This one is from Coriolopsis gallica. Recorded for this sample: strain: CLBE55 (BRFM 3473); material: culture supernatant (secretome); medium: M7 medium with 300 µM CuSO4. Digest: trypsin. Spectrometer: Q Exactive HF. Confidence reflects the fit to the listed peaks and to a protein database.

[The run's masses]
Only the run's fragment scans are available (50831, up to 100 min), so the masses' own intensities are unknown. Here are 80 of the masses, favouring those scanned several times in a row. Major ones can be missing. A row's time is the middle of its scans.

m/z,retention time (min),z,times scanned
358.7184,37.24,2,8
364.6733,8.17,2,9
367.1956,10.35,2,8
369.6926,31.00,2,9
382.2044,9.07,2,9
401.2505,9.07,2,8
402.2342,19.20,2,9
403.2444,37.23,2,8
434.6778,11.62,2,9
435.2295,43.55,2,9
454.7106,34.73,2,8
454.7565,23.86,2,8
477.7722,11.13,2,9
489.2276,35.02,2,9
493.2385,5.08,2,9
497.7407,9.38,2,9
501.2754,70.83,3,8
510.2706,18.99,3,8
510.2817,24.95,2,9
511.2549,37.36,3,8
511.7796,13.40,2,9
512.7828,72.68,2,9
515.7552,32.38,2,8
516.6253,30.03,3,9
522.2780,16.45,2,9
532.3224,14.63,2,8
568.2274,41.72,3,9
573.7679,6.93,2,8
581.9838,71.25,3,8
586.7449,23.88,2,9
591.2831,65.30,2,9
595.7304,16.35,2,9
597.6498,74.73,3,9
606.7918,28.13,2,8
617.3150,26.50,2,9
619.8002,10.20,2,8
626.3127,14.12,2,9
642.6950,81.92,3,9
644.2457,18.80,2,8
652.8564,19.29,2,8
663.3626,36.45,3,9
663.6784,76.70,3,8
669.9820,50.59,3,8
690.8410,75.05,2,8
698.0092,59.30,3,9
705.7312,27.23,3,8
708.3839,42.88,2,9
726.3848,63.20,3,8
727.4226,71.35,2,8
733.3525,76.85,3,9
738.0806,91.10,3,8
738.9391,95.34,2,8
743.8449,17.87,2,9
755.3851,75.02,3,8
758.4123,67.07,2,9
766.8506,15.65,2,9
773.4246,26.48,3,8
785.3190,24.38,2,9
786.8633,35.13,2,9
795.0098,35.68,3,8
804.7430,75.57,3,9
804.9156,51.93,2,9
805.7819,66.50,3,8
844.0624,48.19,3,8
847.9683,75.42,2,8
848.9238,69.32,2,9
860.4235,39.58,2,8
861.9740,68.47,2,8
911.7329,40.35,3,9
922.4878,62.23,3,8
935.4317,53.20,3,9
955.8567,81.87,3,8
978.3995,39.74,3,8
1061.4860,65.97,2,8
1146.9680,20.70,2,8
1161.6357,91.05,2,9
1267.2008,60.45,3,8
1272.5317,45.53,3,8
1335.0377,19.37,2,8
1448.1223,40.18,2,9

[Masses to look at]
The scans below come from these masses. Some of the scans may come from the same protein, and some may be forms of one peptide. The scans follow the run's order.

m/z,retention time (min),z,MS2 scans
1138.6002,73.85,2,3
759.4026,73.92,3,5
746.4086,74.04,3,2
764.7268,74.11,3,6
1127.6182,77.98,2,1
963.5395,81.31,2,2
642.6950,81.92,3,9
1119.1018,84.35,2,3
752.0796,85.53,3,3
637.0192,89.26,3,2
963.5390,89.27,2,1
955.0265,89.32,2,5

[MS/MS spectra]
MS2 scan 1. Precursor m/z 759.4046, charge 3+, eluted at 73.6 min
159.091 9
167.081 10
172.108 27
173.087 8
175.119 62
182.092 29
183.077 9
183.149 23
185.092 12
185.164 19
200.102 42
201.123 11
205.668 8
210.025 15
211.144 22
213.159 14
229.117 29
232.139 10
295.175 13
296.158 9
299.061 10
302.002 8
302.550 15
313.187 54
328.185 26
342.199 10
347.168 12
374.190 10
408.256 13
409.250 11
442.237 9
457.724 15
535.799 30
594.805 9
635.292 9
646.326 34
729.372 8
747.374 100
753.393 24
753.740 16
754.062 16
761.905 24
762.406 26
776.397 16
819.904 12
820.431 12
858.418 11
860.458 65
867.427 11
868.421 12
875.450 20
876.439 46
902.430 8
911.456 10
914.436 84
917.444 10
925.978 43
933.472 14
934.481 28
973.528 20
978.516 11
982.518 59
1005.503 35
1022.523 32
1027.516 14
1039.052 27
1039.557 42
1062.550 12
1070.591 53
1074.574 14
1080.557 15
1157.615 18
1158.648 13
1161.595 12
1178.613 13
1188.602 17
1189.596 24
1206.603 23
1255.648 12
Explained peaks: 175.119 -> y1 +R, 347.168 -> y3 +GD, 646.326 -> y6 +GNK, 747.374 -> y7 +T, 374.190 -> y7++, 860.458 -> y8 +I, 973.528 -> y9 +L, 1070.591 -> y10 +P, 535.799 -> y10++, 1157.615 -> y11 +S, 876.439 -> y16++, 925.978 -> y17++ +V, 982.518 -> y18++ +L, 1039.052 -> y19++ +I, 1074.574 -> y20++ +A, 200.102 -> b2 +QA, 313.187 -> b3 +I, 776.397 -> b7, 875.450 -> b8 +V, 1022.523 -> b9 +F, 1206.603 -> b11 +PS, 729.372 -> y7-H2O, 867.427 -> y16-H2O++, 917.444 -> y17-NH3++, 182.092 -> b2-H2O, 183.077 -> b2-NH3, 295.175 -> b3-H2O, 296.158 -> b3-NH3, 408.256 -> b4-H2O, 409.250 -> b4-NH3, 858.418 -> b8-NH3, 1005.503 -> b9-NH3, 1188.602 -> b11-H2O, 1189.596 -> b11-NH3, 172.108 -> a2, 1178.613 -> a11, 753.393 -> precursor-H2O+++, 753.740 -> precursor-NH3+++, 167.081 -> int PS-H2O, 183.149 -> int PL-CO, 185.092 -> int PS, 185.164 -> int LV-CO, 211.144 -> int PL, 213.159 -> int LV, 754.062 -> precursor-NH3+++ iso1, 1039.557 -> y19++ iso1
Top candidate: QAILVNDVFPSPLITGNKGDR with a sodium ion in place of a proton (+21.982 Da); the site is not settled (90%)
Source protein: laccase (lcc1, A0A1X9J0N4, Coriolopsis gallica)

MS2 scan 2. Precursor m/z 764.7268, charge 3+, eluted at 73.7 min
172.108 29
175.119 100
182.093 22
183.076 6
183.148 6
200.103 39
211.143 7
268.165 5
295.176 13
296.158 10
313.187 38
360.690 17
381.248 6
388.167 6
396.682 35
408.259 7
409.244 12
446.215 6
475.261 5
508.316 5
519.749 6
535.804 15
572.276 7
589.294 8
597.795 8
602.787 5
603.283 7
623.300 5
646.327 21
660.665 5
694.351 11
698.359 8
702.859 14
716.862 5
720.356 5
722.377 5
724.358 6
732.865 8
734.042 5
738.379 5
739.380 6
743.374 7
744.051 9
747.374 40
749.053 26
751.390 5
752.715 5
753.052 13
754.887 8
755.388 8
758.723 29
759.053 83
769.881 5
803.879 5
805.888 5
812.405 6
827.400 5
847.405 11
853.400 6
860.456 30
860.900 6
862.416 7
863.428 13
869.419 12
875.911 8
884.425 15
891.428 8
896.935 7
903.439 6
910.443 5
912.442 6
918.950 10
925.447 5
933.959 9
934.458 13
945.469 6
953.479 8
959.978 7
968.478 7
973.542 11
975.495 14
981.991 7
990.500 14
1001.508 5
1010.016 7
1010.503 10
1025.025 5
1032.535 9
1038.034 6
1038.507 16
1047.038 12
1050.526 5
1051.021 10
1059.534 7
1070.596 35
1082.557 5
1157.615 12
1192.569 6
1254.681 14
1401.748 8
Against scan 1, the neutral mass is about 15.97 Da heavier. Shared peaks include scan 1's b3, y1, y6, y7, y8, y9, y10 and y10++. Shifted by that mass, divided by the ion's charge: scan 1's b8 to 891.428, y16++ to 884.425, y17++ to 933.959, y18++ to 990.500, y19++ to 1047.038.
Explained peaks: 175.119 -> y1 +R, 475.261 -> y4 +KGD, 646.327 -> y6 +GN, 747.374 -> y7 +T, 860.456 -> y8 +I, 973.542 -> y9 +L, 1070.596 -> y10 +P, 535.804 -> y10++, 1254.681 -> y12 +PS, 1401.748 -> y13 +F, 827.400 -> y15++ +D(ca)V, 884.425 -> y16++ +N, 933.959 -> y17++ +V, 990.500 -> y18++ +L, 660.665 -> y18+++, 1047.038 -> y19++ +I, 698.359 -> y19+++, 1082.557 -> y20++ +A, 200.103 -> b2 +QA, 313.187 -> b3 +I, 891.428 -> b8, 1059.534 -> b20++, 572.276 -> y5-NH3, 875.911 -> y16-NH3++, 925.447 -> y17-NH3++, 981.991 -> y18-NH3++, 1038.034 -> y19-H2O++, 182.093 -> b2-H2O, 183.076 -> b2-NH3, 295.176 -> b3-H2O, 296.158 -> b3-NH3, 408.259 -> b4-H2O, 409.244 -> b4-NH3, 508.316 -> b5-NH3, 1050.526 -> b20-H2O++, 1051.021 -> b20-NH3++, 172.108 -> a2, 863.428 -> a8, 758.723 -> precursor-H2O+++, 759.053 -> precursor-NH3+++, 183.148 -> int PL-CO, 211.143 -> int PL, 934.458 -> y17++ iso1
Top candidate: QAILVNDVFPSPLITGNKGDR plus a calcium ion in place of two protons (+37.947 Da), site not determined (90%)
Source protein: laccase (lcc1, A0A1X9J0N4, Coriolopsis gallica)

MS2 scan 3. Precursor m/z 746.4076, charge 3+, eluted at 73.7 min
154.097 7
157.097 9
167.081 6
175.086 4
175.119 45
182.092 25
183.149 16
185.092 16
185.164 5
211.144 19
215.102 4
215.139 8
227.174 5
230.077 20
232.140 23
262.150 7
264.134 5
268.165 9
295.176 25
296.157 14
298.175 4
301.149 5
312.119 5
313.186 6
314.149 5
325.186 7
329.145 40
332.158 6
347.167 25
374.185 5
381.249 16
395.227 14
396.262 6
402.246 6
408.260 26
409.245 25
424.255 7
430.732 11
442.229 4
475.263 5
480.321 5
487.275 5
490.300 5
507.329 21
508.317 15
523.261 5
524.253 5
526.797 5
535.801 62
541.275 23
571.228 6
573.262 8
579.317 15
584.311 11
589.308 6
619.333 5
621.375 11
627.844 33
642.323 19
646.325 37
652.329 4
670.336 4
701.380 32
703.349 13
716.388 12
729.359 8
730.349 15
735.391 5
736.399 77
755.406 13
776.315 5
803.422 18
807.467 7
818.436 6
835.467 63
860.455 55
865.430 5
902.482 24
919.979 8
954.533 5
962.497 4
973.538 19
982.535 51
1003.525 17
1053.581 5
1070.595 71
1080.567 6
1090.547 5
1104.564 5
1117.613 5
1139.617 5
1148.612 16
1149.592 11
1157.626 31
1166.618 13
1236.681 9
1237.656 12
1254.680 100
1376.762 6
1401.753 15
Compared with scan 1, this peptide measures about 38.99 Da lighter. Recurring here: scan 1's y3, y6, y7++, y8, y9, y10, y10++ and y11.
Explained peaks: 175.119 -> y1 +R, 347.167 -> y3 +GD, 475.263 -> y4 +K, 589.308 -> y5 +N, 646.325 -> y6 +G, 374.185 -> y7++ +T, 860.455 -> y8 +I, 430.732 -> y8++, 973.538 -> y9 +L, 487.275 -> y9++, 1070.595 -> y10 +P, 535.801 -> y10++, 1157.626 -> y11 +S, 579.317 -> y11++, 1254.680 -> y12 +P, 627.844 -> y12++, 1401.753 -> y13 +F, 701.380 -> y13++, 296.157 -> b3 +(pyro)-QAI, 409.245 -> b4 +L, 508.317 -> b5 +V, 1080.567 -> b10, 729.359 -> y7-H2O, 730.349 -> y7-NH3, 1053.581 -> y10-NH3, 526.797 -> y10-H2O++, 1139.617 -> y11-H2O, 1236.681 -> y12-H2O, 1237.656 -> y12-NH3, 619.333 -> y12-NH3++, 490.300 -> b5-H2O, 818.436 -> b8-H2O, 1149.592 -> b11-H2O, 268.165 -> a3, 381.249 -> a4, 480.321 -> a5, 157.097 -> int PS-CO, 167.081 -> int PS-H2O, 183.149 -> int PL-CO, 185.092 -> int PS, 211.144 -> int PL, 215.102 -> int DV, 215.139 -> int IT, 227.174 -> int IL, 230.077 -> int ND, 298.175 -> int SPL, 301.149 -> int KGD, 314.149 -> int FPS-H2O, 329.145 -> int VND, 332.158 -> int FPS, 395.227 -> int PSPL, 442.229 -> int LVND
Top candidate: (pyro)-QAILVNDVFPSPLITGNKGDR (90%)
Source protein: laccase (lcc1, A0A1X9J0N4, Coriolopsis gallica)

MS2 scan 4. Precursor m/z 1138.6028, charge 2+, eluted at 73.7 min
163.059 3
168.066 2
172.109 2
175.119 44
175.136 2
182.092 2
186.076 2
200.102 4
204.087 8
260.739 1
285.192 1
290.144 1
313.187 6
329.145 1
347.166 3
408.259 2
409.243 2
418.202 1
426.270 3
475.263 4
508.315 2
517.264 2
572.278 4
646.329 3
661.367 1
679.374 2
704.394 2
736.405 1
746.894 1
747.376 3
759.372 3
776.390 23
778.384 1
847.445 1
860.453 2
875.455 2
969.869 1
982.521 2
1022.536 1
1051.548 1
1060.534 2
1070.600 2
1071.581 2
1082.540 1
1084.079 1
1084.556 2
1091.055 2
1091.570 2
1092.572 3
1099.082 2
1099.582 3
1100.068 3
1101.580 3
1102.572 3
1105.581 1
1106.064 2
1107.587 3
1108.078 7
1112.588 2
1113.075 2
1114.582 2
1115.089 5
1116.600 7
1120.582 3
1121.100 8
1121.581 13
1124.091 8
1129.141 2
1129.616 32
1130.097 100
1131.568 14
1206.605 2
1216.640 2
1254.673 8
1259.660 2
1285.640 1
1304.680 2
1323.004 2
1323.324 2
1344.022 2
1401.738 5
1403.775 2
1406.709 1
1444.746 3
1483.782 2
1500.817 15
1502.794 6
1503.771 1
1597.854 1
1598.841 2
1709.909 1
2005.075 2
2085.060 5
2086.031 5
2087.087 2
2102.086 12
The same neutral mass as scan 1, in a different charge state and at about the same time. Recurring here: that scan's b11, y1, y3, y6, y7, y8, y10 and y18++.
Explained peaks: 175.119 -> y1 +R, 290.144 -> y2 +D, 347.166 -> y3 +G, 475.263 -> y4 +K, 646.329 -> y6 +GN, 747.376 -> y7 +T, 860.453 -> y8 +I, 1070.600 -> y10 +PL, 1254.673 -> y12 +PS, 1401.738 -> y13 +F, 1500.817 -> y14 +V, 982.521 -> y18++, 200.102 -> b2 +QA, 313.187 -> b3 +I, 426.270 -> b4 +L, 776.390 -> b7 +VND(na), 875.455 -> b8 +V, 1022.536 -> b9 +F, 1206.605 -> b11 +PS, 2102.086 -> b20, 1051.548 -> b20++, 572.278 -> y5-NH3, 1483.782 -> y14-NH3, 182.092 -> b2-H2O, 408.259 -> b4-H2O, 409.243 -> b4-NH3, 508.315 -> b5-NH3, 759.372 -> b7-NH3, 1101.580 -> b10-H2O, 1102.572 -> b10-NH3, 1285.640 -> b12-H2O, 2085.060 -> b20-NH3, 172.109 -> a2, 285.192 -> a3, 1129.616 -> precursor-H2O++, 1130.097 -> precursor-NH3++, 2086.031 -> b20-NH3 iso1
Top candidate: QAILVNDVFPSPLITGNKGDR, carrying a sodium ion in place of a proton (+21.982 Da) at an undetermined site (90%)
Source protein: laccase (lcc1, A0A1X9J0N4, Coriolopsis gallica)

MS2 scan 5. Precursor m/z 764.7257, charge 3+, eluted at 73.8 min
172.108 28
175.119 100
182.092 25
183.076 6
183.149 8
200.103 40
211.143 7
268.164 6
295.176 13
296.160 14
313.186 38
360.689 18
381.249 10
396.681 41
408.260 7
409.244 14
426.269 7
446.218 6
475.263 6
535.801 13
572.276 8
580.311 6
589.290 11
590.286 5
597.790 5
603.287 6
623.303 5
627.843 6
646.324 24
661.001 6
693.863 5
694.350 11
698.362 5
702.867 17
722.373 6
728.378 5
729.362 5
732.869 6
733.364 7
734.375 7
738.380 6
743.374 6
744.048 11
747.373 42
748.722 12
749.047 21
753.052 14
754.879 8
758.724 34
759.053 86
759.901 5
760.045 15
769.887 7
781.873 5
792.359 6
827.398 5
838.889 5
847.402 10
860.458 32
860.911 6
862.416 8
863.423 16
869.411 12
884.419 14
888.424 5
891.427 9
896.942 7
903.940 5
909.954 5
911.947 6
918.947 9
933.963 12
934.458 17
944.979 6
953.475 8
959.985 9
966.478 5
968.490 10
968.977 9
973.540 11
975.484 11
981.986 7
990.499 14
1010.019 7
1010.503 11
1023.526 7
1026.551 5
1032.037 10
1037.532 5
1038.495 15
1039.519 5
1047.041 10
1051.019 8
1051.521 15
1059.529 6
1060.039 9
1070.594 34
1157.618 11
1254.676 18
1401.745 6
The same precursor as scan 2 and at about the same time. The peaks in common include that scan's y12, y13, y15++, y16++, y17++, y18++, y19++ and y19+++.
Explained peaks: 175.119 -> y1 +R, 475.263 -> y4 +KGD, 646.324 -> y6 +GN, 747.373 -> y7 +T, 860.458 -> y8 +I, 973.540 -> y9 +L, 1070.594 -> y10 +P, 535.801 -> y10++, 1157.618 -> y11 +S, 1254.676 -> y12 +P, 627.843 -> y12++, 1401.745 -> y13 +F, 827.398 -> y15++ +D(ca)V, 884.419 -> y16++ +N, 933.963 -> y17++ +V, 990.499 -> y18++ +L, 1047.041 -> y19++ +I, 698.362 -> y19+++, 200.103 -> b2 +QA, 313.186 -> b3 +I, 426.269 -> b4 +L, 792.359 -> b7 +VND(ca), 891.427 -> b8 +V, 1038.495 -> b9 +F, 1059.529 -> b20++, 572.276 -> y5-NH3, 729.362 -> y7-H2O, 981.986 -> y18-NH3++, 182.092 -> b2-H2O, 183.076 -> b2-NH3, 295.176 -> b3-H2O, 296.160 -> b3-NH3, 408.260 -> b4-H2O, 409.244 -> b4-NH3, 1051.019 -> b20-NH3++, 172.108 -> a2, 863.423 -> a8, 1010.503 -> a9, 758.724 -> precursor-H2O+++, 759.053 -> precursor-NH3+++, 183.149 -> int PL-CO, 211.143 -> int PL, 934.458 -> y17++ iso1, 1051.521 -> b20-NH3++ iso1, 1060.039 -> b20++ iso1
Top candidate: QAILVNDVFPSPLITGNKGDR with a calcium ion in place of two protons (+37.947 Da); the site is not settled (90%)
Source protein: laccase (lcc1, A0A1X9J0N4, Coriolopsis gallica)

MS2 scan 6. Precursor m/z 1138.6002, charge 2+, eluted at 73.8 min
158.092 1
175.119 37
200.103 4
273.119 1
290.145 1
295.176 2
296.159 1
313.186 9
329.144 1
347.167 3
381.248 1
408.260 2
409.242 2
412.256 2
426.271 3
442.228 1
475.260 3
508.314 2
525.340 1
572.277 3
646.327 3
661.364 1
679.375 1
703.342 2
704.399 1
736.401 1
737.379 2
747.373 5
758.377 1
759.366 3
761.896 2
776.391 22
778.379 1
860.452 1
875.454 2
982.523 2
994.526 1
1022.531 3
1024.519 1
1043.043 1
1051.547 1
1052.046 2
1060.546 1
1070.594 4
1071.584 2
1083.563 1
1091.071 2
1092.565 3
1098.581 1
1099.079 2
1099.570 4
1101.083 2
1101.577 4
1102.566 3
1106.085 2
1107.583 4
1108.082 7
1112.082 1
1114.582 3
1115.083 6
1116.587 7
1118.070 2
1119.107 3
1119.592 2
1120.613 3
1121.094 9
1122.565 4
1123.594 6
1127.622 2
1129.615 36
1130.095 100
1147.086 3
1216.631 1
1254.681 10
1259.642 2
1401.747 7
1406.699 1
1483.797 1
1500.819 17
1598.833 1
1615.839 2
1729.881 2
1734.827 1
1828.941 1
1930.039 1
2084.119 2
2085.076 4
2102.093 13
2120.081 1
Same neutral mass and time as scan 1, whose b8, b9, y3, y6, y7, y8, y10 and y18++ are here too. So it is probably the same peptide, although on its own this scan gives no match.
Explained peaks: no assignments
Top candidate: no confident match

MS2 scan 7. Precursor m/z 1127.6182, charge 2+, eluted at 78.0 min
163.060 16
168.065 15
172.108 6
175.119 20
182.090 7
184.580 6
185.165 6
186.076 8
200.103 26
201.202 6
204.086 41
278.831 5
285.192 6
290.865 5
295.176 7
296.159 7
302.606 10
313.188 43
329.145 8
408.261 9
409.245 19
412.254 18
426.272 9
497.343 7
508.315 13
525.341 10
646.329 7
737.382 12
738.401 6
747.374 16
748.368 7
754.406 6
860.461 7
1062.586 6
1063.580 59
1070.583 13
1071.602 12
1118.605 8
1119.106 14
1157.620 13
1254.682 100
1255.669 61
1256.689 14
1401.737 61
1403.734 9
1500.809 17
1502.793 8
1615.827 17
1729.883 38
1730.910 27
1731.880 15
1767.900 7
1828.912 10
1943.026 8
Compared with scan 3, the neutral mass is about 17.02 Da heavier. The peaks in common include scan 3's y1, y6, y8, y10, y11, y12 and y13. Shifted by that mass: scan 3's b4 to 426.272, b5 to 525.341.
Explained peaks: 175.119 -> y1 +R, 646.329 -> y6, 747.374 -> y7 +T, 860.461 -> y8 +I, 1070.583 -> y10 +PL, 1157.620 -> y11 +S, 1254.682 -> y12 +P, 1401.737 -> y13 +F, 1500.809 -> y14 +V, 1615.827 -> y15 +D, 1729.883 -> y16 +N, 1828.912 -> y17 +V, 1063.580 -> y20++ +AIL, 200.103 -> b2 +QA, 313.188 -> b3 +I, 426.272 -> b4 +L, 525.341 -> b5 +V, 754.406 -> b7 +ND, 182.090 -> b2-H2O, 295.176 -> b3-H2O, 296.159 -> b3-NH3, 408.261 -> b4-H2O, 409.245 -> b4-NH3, 508.315 -> b5-NH3, 737.382 -> b7-NH3, 172.108 -> a2, 285.192 -> a3, 497.343 -> a5, 1118.605 -> precursor-H2O++, 1119.106 -> precursor-NH3++, 329.145 -> int VND, 748.368 -> y7 iso1, 1071.602 -> y10 iso1, 1255.669 -> y12 iso1, 1256.689 -> y12 iso2, 1730.910 -> y16 iso1
Top candidate: QAILVNDVFPSPLITGNKGDR (99%)
Source protein: laccase (lcc1, A0A1X9J0N4, Coriolopsis gallica)

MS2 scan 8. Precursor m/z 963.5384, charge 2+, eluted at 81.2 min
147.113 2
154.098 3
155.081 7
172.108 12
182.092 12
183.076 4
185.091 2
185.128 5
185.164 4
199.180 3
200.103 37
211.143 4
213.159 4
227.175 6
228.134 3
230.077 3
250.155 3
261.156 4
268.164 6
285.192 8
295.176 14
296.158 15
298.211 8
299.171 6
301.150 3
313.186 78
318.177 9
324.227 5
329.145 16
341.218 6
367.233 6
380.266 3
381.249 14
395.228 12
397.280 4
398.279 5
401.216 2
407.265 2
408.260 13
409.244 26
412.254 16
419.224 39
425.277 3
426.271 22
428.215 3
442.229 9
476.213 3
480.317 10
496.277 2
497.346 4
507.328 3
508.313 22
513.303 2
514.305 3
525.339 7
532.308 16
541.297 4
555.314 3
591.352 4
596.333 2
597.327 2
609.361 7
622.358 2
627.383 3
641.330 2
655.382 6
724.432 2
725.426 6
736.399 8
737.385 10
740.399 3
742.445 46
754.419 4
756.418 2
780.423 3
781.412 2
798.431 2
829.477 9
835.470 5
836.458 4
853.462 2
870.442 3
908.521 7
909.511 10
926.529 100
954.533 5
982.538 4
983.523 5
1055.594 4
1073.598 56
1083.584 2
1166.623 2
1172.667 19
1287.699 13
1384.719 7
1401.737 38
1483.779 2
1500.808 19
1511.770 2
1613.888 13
Relative to scan 7, this peptide measures about 328.16 Da lighter. Recurring here: that scan's b2, b3, b4 and b5. Moved by the same mass: that scan's y6 to 318.177 (y3 here), y7 to 419.224 (y4 here), y8 to 532.308 (y5 here), y11 to 829.477 (y8 here), y12 to 926.529 (y9 here).
Explained peaks: 147.113 -> y1 +K, 261.156 -> y2 +N, 318.177 -> y3 +G, 419.224 -> y4 +T, 532.308 -> y5 +I, 742.445 -> y7 +PL, 829.477 -> y8 +S, 926.529 -> y9 +P, 1073.598 -> y10 +F, 1172.667 -> y11 +V, 1287.699 -> y12 +D, 1401.737 -> y13 +N, 1500.808 -> y14 +V, 1613.888 -> y15 +L, 200.103 -> b2 +QA, 313.186 -> b3 +I, 426.271 -> b4 +L, 525.339 -> b5 +V, 301.150 -> y3-NH3, 401.216 -> y4-H2O, 627.383 -> y6-H2O, 724.432 -> y7-H2O, 725.426 -> y7-NH3, 908.521 -> y9-H2O, 909.511 -> y9-NH3, 1055.594 -> y10-H2O, 1384.719 -> y13-NH3, 1483.779 -> y14-NH3, 182.092 -> b2-H2O, 183.076 -> b2-NH3, 295.176 -> b3-H2O, 296.158 -> b3-NH3, 408.260 -> b4-H2O, 409.244 -> b4-NH3, 507.328 -> b5-H2O, 508.313 -> b5-NH3, 622.358 -> b6-NH3, 736.399 -> b7-H2O, 737.385 -> b7-NH3, 835.470 -> b8-H2O, 836.458 -> b8-NH3, 982.538 -> b9-H2O, 983.523 -> b9-NH3, 1166.623 -> b11-H2O, 172.108 -> a2, 285.192 -> a3, 398.279 -> a4, 497.346 -> a5, 954.533 -> precursor-H2O++, 185.091 -> int PS, 185.128 -> int AI, 185.164 -> int LV-CO, 199.180 -> int IL-CO, 211.143 -> int PL, 213.159 -> int LV, 227.175 -> int IL, 230.077 -> int ND, 298.211 -> int AIL, 324.227 -> int PLI, 329.145 -> int VND, 395.228 -> int PSPL, 397.280 -> int AILV, 425.277 -> int PLIT, 428.215 -> int VNDV, 442.229 -> int LVND, 476.213 -> int NDVF, 596.333 -> int PLITGN, 609.361 -> int PSPLIT
Top candidate: QAILVNDVFPSPLITGNK (99%)
Source protein: laccase (lcc1, A0A1X9J0N4, Coriolopsis gallica)

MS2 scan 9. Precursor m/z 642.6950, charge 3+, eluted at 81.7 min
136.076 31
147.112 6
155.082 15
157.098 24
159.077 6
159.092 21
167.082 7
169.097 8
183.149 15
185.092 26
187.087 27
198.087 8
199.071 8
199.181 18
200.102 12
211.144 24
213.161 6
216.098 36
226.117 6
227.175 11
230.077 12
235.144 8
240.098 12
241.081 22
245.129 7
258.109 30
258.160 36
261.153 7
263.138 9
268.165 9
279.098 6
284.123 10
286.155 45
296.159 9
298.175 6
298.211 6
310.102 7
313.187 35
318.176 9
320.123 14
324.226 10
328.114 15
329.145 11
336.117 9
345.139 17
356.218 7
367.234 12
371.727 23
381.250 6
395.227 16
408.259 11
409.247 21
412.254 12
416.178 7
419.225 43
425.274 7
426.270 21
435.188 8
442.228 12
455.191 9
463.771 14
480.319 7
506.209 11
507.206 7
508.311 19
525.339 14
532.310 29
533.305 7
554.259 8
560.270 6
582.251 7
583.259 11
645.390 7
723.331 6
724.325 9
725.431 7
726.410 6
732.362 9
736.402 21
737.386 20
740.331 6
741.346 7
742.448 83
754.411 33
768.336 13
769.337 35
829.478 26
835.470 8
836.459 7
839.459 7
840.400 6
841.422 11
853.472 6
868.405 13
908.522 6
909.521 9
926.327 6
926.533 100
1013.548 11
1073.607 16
Same neutral mass as scan 8, at another charge. Recurring here: scan 8's y2, y3, y4, y5, y7, y8, y9 and y10.
Explained peaks: 147.112 -> y1 +K, 261.153 -> y2 +N, 318.176 -> y3 +G, 419.225 -> y4 +T, 532.310 -> y5 +I, 645.390 -> y6 +L, 742.448 -> y7 +P, 371.727 -> y7++, 829.478 -> y8 +S, 926.533 -> y9 +P, 463.771 -> y9++, 1073.607 -> y10 +F, 200.102 -> b2 +QA, 313.187 -> b3 +I, 426.270 -> b4 +L, 525.339 -> b5 +V, 754.411 -> b7 +ND, 853.472 -> b8 +V, 725.431 -> y7-NH3, 908.522 -> y9-H2O, 296.159 -> b3-NH3, 408.259 -> b4-H2O, 409.247 -> b4-NH3, 508.311 -> b5-NH3, 736.402 -> b7-H2O, 737.386 -> b7-NH3, 835.470 -> b8-H2O, 836.459 -> b8-NH3, 726.410 -> a7, 157.098 -> int PS-CO, 159.077 -> int TG, 167.082 -> int PS-H2O, 183.149 -> int PL-CO, 185.092 -> int PS, 199.181 -> int IL-CO, 211.144 -> int PL, 213.161 -> int LV, 227.175 -> int IL, 230.077 -> int ND, 245.129 -> int FP, 298.175 -> int SPL, 298.211 -> int AIL, 324.226 -> int PLI, 329.145 -> int VND, 395.227 -> int PSPL, 425.274 -> int PLIT, 442.228 -> int LVND, 533.305 -> y5 iso1
Top candidate: QAILVNDVFPSPLITGNK (99%)
Source protein: laccase (lcc1, A0A1X9J0N4, Coriolopsis gallica)

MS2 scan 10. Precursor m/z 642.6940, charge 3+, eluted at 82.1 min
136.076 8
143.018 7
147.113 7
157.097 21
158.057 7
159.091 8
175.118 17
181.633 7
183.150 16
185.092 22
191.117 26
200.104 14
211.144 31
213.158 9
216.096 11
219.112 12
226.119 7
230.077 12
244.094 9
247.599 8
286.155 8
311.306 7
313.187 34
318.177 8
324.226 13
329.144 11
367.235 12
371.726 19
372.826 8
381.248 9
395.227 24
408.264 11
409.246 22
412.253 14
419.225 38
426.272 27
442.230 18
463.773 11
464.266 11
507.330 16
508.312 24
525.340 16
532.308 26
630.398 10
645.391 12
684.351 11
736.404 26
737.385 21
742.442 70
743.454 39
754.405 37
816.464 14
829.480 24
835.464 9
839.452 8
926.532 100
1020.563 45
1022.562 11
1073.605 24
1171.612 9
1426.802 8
The same neutral mass as scan 8, at another charge. Recurring here: scan 8's y1, y3, y4, y5, y7, y8, y9 and y10.
Explained peaks: 147.113 -> y1 +K, 318.177 -> y3 +GN, 419.225 -> y4 +T, 532.308 -> y5 +I, 645.391 -> y6 +L, 742.442 -> y7 +P, 371.726 -> y7++, 829.480 -> y8 +S, 926.532 -> y9 +P, 463.773 -> y9++, 1073.605 -> y10 +F, 200.104 -> b2 +QA, 313.187 -> b3 +I, 426.272 -> b4 +L, 525.340 -> b5 +V, 754.405 -> b7 +ND, 408.264 -> b4-H2O, 409.246 -> b4-NH3, 507.330 -> b5-H2O, 508.312 -> b5-NH3, 736.404 -> b7-H2O, 737.385 -> b7-NH3, 835.464 -> b8-H2O, 157.097 -> int PS-CO, 183.150 -> int PL-CO, 185.092 -> int PS, 211.144 -> int PL, 213.158 -> int LV, 230.077 -> int ND, 324.226 -> int PLI, 329.144 -> int VND, 395.227 -> int PSPL, 442.230 -> int LVND, 743.454 -> y7 iso1
Top candidate: QAILVNDVFPSPLITGNK (99%)
Source protein: laccase (lcc1, A0A1X9J0N4, Coriolopsis gallica)

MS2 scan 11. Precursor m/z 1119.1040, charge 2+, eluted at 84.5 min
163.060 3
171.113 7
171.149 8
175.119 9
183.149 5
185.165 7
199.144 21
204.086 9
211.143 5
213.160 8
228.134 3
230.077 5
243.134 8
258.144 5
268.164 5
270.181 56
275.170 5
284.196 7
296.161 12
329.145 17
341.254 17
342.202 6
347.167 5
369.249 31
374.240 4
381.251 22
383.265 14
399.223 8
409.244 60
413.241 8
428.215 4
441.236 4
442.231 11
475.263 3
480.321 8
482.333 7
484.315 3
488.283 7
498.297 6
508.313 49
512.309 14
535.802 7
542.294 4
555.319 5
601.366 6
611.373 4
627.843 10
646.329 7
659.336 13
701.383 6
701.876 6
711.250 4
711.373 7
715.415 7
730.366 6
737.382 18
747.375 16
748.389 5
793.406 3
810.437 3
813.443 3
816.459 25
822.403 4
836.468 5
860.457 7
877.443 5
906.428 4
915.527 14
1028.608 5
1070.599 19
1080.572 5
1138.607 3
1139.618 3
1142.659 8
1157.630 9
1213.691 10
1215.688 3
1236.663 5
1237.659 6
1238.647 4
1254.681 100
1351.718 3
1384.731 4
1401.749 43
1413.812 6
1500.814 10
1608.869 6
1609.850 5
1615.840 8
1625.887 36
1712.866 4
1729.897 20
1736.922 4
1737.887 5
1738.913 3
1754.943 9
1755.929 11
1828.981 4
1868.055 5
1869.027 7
Same neutral mass as scan 3, at another charge, but 11 min later. Shared peaks include that scan's y8, y10, y10++, y11, y12, y12++, y13 and y13++.
Explained peaks: 175.119 -> y1 +R, 347.167 -> y3 +GD, 475.263 -> y4 +K, 646.329 -> y6 +GN, 747.375 -> y7 +T, 860.457 -> y8 +I, 1070.599 -> y10 +PL, 535.802 -> y10++, 1157.630 -> y11 +S, 1254.681 -> y12 +P, 627.843 -> y12++, 1401.749 -> y13 +F, 701.383 -> y13++, 1500.814 -> y14 +V, 1615.840 -> y15 +D, 1729.897 -> y16 +N, 296.161 -> b3 +(pyro)-QAI, 409.244 -> b4 +L, 508.313 -> b5 +V, 737.382 -> b7 +ND, 1080.572 -> b10 +VFP, 1139.618 -> y11-H2O, 1236.663 -> y12-H2O, 1237.659 -> y12-NH3, 1384.731 -> y13-NH3, 1712.866 -> y16-NH3, 268.164 -> a3, 381.251 -> a4, 480.321 -> a5, 183.149 -> int PL-CO, 185.165 -> int LV-CO, 211.143 -> int PL, 213.160 -> int LV, 230.077 -> int ND, 329.145 -> int VND, 428.215 -> int VNDV, 442.231 -> int LVND, 701.876 -> y13++ iso1, 748.389 -> y7 iso1, 1238.647 -> y12-NH3 iso1
Top candidate: (pyro)-QAILVNDVFPSPLITGNKGDR (99%)
Source protein: laccase (lcc1, A0A1X9J0N4, Coriolopsis gallica)

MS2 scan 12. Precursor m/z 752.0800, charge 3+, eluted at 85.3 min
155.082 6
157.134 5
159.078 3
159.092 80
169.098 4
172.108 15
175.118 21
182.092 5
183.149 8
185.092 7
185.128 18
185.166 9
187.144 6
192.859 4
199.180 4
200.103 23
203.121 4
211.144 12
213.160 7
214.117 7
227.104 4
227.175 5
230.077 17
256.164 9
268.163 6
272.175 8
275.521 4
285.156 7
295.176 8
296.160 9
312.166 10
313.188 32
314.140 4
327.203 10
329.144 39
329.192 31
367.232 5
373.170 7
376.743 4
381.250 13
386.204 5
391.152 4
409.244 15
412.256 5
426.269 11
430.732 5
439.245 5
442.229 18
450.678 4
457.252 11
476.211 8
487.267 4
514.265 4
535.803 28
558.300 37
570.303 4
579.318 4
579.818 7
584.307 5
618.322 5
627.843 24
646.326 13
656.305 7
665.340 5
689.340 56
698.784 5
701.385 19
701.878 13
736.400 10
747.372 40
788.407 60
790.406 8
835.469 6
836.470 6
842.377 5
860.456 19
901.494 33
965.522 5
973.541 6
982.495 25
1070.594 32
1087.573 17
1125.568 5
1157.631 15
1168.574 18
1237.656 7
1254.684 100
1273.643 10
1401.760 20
Same neutral mass as scan 7, at another charge, but 7 min later. Recurring here: scan 7's y1, y6, y7, y8, y10, y11, y12 and y13.
Explained peaks: 175.118 -> y1 +R, 646.326 -> y6, 747.372 -> y7 +T, 860.456 -> y8 +I, 430.732 -> y8++, 973.541 -> y9 +L, 487.267 -> y9++, 1070.594 -> y10 +P, 535.803 -> y10++, 1157.631 -> y11 +S, 579.318 -> y11++, 1254.684 -> y12 +P, 627.843 -> y12++, 1401.760 -> y13 +F, 701.385 -> y13++, 200.103 -> b2 +QA, 313.188 -> b3 +I, 426.269 -> b4 +L, 457.252 -> y4-H2O, 570.303 -> y11-H2O++, 1237.656 -> y12-NH3, 182.092 -> b2-H2O, 295.176 -> b3-H2O, 296.160 -> b3-NH3, 409.244 -> b4-NH3, 736.400 -> b7-H2O, 835.469 -> b8-H2O, 172.108 -> a2, 157.134 -> int AI-CO, 159.078 -> int TG, 183.149 -> int PL-CO, 185.092 -> int PS, 185.128 -> int AI, 185.166 -> int LV-CO, 199.180 -> int IL-CO, 211.144 -> int PL, 213.160 -> int LV, 214.117 -> int VN, 227.175 -> int IL, 230.077 -> int ND, 327.203 -> int LVN, 329.144 -> int VND, 386.204 -> int ITGN, 442.229 -> int LVND, 476.211 -> int NDVF, 701.878 -> y13++ iso1, 836.470 -> b8-H2O iso1
Top candidate: QAILVNDVFPSPLITGNKGDR (99%)
Source protein: laccase (lcc1, A0A1X9J0N4, Coriolopsis gallica)

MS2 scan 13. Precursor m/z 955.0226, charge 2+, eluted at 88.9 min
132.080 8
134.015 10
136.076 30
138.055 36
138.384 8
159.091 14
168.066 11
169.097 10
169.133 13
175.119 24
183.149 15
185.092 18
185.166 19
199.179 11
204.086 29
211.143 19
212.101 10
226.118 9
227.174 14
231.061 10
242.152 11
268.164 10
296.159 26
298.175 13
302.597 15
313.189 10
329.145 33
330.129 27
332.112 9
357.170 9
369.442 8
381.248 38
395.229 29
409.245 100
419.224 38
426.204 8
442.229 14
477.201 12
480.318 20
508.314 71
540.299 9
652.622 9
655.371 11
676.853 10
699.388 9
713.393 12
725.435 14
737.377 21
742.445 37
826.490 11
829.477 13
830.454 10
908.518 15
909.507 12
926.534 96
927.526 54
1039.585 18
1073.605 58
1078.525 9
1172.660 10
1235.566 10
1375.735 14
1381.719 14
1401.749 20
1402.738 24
Relative to scan 10, this peptide measures about 17.03 Da lighter. Recurring here: that scan's y4, y7, y8, y9 and y10. Moved by the same mass: that scan's b3 to 296.159, b4 to 409.245, b5 to 508.314, b7 to 737.377.
Explained peaks: 419.224 -> y4, 742.445 -> y7 +PLI, 829.477 -> y8 +S, 926.534 -> y9 +P, 1073.605 -> y10 +F, 1172.660 -> y11 +V, 1401.749 -> y13 +ND, 296.159 -> b3 +(pyro)-QAI, 409.245 -> b4 +L, 508.314 -> b5 +V, 737.377 -> b7 +ND, 725.435 -> y7-NH3, 908.518 -> y9-H2O, 909.507 -> y9-NH3, 268.164 -> a3, 381.248 -> a4, 480.318 -> a5, 183.149 -> int PL-CO, 185.092 -> int PS, 199.179 -> int IL-CO, 211.143 -> int PL, 227.174 -> int IL, 298.175 -> int SPL, 329.145 -> int VND, 395.229 -> int PSPL, 442.229 -> int LVND, 927.526 -> y9 iso1, 1402.738 -> y13 iso1
Top candidate: (pyro)-QAILVNDVFPSPLITGNK (99%)
Source protein: laccase (lcc1, A0A1X9J0N4, Coriolopsis gallica)

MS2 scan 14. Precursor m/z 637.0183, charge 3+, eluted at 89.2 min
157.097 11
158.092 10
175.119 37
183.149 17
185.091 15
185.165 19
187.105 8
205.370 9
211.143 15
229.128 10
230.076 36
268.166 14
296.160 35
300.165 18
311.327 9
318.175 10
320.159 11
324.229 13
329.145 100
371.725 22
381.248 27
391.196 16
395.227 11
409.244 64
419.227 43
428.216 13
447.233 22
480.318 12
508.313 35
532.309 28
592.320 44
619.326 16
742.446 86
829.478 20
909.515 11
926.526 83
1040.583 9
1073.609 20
Same neutral mass as scan 13, at another charge and at about the same time. Recurring here: that scan's b3, b4, b5, y4, y7, y8, y9 and y10.
Explained peaks: 318.175 -> y3 +GNK, 419.227 -> y4 +T, 532.309 -> y5 +I, 742.446 -> y7 +PL, 371.725 -> y7++, 829.478 -> y8 +S, 926.526 -> y9 +P, 1073.609 -> y10 +F, 296.160 -> b3 +(pyro)-QAI, 409.244 -> b4 +L, 508.313 -> b5 +V, 300.165 -> y3-H2O, 909.515 -> y9-NH3, 268.166 -> a3, 381.248 -> a4, 480.318 -> a5, 157.097 -> int PS-CO, 183.149 -> int PL-CO, 185.091 -> int PS, 211.143 -> int PL, 230.076 -> int ND, 324.229 -> int PLI, 329.145 -> int VND, 395.227 -> int PSPL, 428.216 -> int VNDV
Top candidate: (pyro)-QAILVNDVFPSPLITGNK (99%)
Source protein: laccase (lcc1, A0A1X9J0N4, Coriolopsis gallica)

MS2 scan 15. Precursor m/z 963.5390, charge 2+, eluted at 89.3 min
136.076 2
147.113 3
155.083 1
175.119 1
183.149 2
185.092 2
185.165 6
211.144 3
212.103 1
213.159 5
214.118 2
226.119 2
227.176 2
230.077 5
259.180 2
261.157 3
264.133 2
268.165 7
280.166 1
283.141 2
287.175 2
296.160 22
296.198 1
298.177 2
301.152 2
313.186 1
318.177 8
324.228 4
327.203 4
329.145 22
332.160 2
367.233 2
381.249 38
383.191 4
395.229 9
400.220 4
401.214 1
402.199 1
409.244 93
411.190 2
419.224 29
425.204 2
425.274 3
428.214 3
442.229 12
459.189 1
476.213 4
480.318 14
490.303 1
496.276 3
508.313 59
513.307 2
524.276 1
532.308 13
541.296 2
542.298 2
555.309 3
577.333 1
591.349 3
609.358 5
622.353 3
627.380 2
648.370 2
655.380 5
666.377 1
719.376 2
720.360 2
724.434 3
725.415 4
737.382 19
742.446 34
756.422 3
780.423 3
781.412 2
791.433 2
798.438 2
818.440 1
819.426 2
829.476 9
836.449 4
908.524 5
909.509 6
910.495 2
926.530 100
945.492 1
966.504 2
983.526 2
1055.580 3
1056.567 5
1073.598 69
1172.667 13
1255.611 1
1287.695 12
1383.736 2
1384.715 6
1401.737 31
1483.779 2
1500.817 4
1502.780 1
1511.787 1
Same neutral mass as scan 9, at another charge, but 8 min later. The peaks in common include scan 9's y2, y3, y4, y5, y7, y8, y9 and y10.
Explained peaks: 147.113 -> y1 +K, 261.157 -> y2 +N, 318.177 -> y3 +G, 419.224 -> y4 +T, 532.308 -> y5 +I, 742.446 -> y7 +PL, 829.476 -> y8 +S, 926.530 -> y9 +P, 1073.598 -> y10 +F, 1172.667 -> y11 +V, 1287.695 -> y12 +D, 1401.737 -> y13 +N, 1500.817 -> y14 +V, 313.186 -> b3 +QAI, 301.152 -> y3-NH3, 401.214 -> y4-H2O, 402.199 -> y4-NH3, 627.380 -> y6-H2O, 724.434 -> y7-H2O, 725.415 -> y7-NH3, 908.524 -> y9-H2O, 909.509 -> y9-NH3, 1055.580 -> y10-H2O, 1056.567 -> y10-NH3, 1383.736 -> y13-H2O, 1384.715 -> y13-NH3, 1483.779 -> y14-NH3, 798.438 -> y15-H2O++, 296.160 -> b3-NH3, 409.244 -> b4-NH3, 508.313 -> b5-NH3, 622.353 -> b6-NH3, 737.382 -> b7-NH3, 836.449 -> b8-NH3, 983.526 -> b9-NH3, 183.149 -> int PL-CO, 185.092 -> int PS, 185.165 -> int LV-CO, 211.144 -> int PL, 213.159 -> int LV, 214.118 -> int VN, 227.176 -> int IL, 230.077 -> int ND, 280.166 -> int SPL-H2O, 298.177 -> int SPL, 324.228 -> int PLI, 327.203 -> int LVN, 329.145 -> int VND, 332.160 -> int FPS, 395.229 -> int PSPL, 425.274 -> int PLIT, 428.214 -> int VNDV, 442.229 -> int LVND, 476.213 -> int NDVF, 609.358 -> int PSPLIT
Top candidate: QAILVNDVFPSPLITGNK (99%)
Source protein: laccase (lcc1, A0A1X9J0N4, Coriolopsis gallica)

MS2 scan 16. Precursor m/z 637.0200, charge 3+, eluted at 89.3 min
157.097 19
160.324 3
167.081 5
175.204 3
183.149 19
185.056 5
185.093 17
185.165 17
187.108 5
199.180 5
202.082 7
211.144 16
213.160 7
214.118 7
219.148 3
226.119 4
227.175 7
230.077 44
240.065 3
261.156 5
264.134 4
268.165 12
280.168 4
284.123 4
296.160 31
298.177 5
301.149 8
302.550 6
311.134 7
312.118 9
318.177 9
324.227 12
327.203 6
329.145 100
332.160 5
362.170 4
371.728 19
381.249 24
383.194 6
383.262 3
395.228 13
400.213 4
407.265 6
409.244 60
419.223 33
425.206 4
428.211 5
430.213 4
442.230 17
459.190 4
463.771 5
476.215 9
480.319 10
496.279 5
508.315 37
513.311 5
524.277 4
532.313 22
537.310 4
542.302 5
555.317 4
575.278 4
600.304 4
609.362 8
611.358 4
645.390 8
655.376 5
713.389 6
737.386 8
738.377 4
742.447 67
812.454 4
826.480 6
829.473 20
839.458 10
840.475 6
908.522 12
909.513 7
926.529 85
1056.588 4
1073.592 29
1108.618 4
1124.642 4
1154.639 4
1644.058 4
The same precursor as scan 14 and at about the same time. Shared peaks include that scan's y3, y4, y5, y7, y7++, y8, y9 and y10.
Explained peaks: 261.156 -> y2 +NK, 318.177 -> y3 +G, 419.223 -> y4 +T, 532.313 -> y5 +I, 645.390 -> y6 +L, 742.447 -> y7 +P, 371.728 -> y7++, 829.473 -> y8 +S, 926.529 -> y9 +P, 463.771 -> y9++, 1073.592 -> y10 +F, 537.310 -> y10++, 296.160 -> b3 +(pyro)-QAI, 409.244 -> b4 +L, 508.315 -> b5 +V, 737.386 -> b7 +ND, 301.149 -> y3-NH3, 812.454 -> y8-NH3, 908.522 -> y9-H2O, 909.513 -> y9-NH3, 1056.588 -> y10-NH3, 1154.639 -> y11-H2O, 268.165 -> a3, 381.249 -> a4, 480.319 -> a5, 157.097 -> int PS-CO, 167.081 -> int PS-H2O, 183.149 -> int PL-CO, 185.093 -> int PS, 185.165 -> int LV-CO, 199.180 -> int IL-CO, 202.082 -> int ND-CO, 211.144 -> int PL, 213.160 -> int LV, 214.118 -> int VN, 227.175 -> int IL, 230.077 -> int ND, 280.168 -> int SPL-H2O, 298.177 -> int SPL, 324.227 -> int PLI, 327.203 -> int LVN, 329.145 -> int VND, 332.160 -> int FPS, 362.170 -> int DVF, 395.228 -> int PSPL, 428.211 -> int VNDV, 442.230 -> int LVND, 476.215 -> int NDVF, 609.362 -> int PSPLIT, 738.377 -> b7 iso1
Top candidate: (pyro)-QAILVNDVFPSPLITGNK (99%)
Source protein: laccase (lcc1, A0A1X9J0N4, Coriolopsis gallica)

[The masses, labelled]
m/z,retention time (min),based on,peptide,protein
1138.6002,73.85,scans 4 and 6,"QAILVNDVFPSPLITGNKGDR, carrying a sodium ion in place of a proton (+21.982 Da) at an undetermined site",lcc1
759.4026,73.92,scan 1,QAILVNDVFPSPLITGNKGDR + a sodium ion in place of a proton (+21.982 Da) (site open),lcc1
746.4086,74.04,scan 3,(pyro)-QAILVNDVFPSPLITGNKGDR,lcc1
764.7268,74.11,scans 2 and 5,"QAILVNDVFPSPLITGNKGDR plus a calcium ion in place of two protons (+37.947 Da), site not determined",lcc1
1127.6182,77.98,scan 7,QAILVNDVFPSPLITGNKGDR,lcc1
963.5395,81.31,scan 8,QAILVNDVFPSPLITGNK,lcc1
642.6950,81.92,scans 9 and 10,QAILVNDVFPSPLITGNK,lcc1
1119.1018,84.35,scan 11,(pyro)-QAILVNDVFPSPLITGNKGDR,lcc1
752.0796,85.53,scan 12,QAILVNDVFPSPLITGNKGDR,lcc1
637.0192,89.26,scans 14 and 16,(pyro)-QAILVNDVFPSPLITGNK,lcc1
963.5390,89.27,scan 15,QAILVNDVFPSPLITGNK,lcc1
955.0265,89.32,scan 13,(pyro)-QAILVNDVFPSPLITGNK,lcc1

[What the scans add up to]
- Scans 1, 2, 3, 4, 5, 7, 8, 9, 10, 11, 12, 13, 14, 15 and 16: 2 peptides of laccase (lcc1, A0A1X9J0N4, Coriolopsis gallica). These scans cover residues 44-64 of its 517 residues.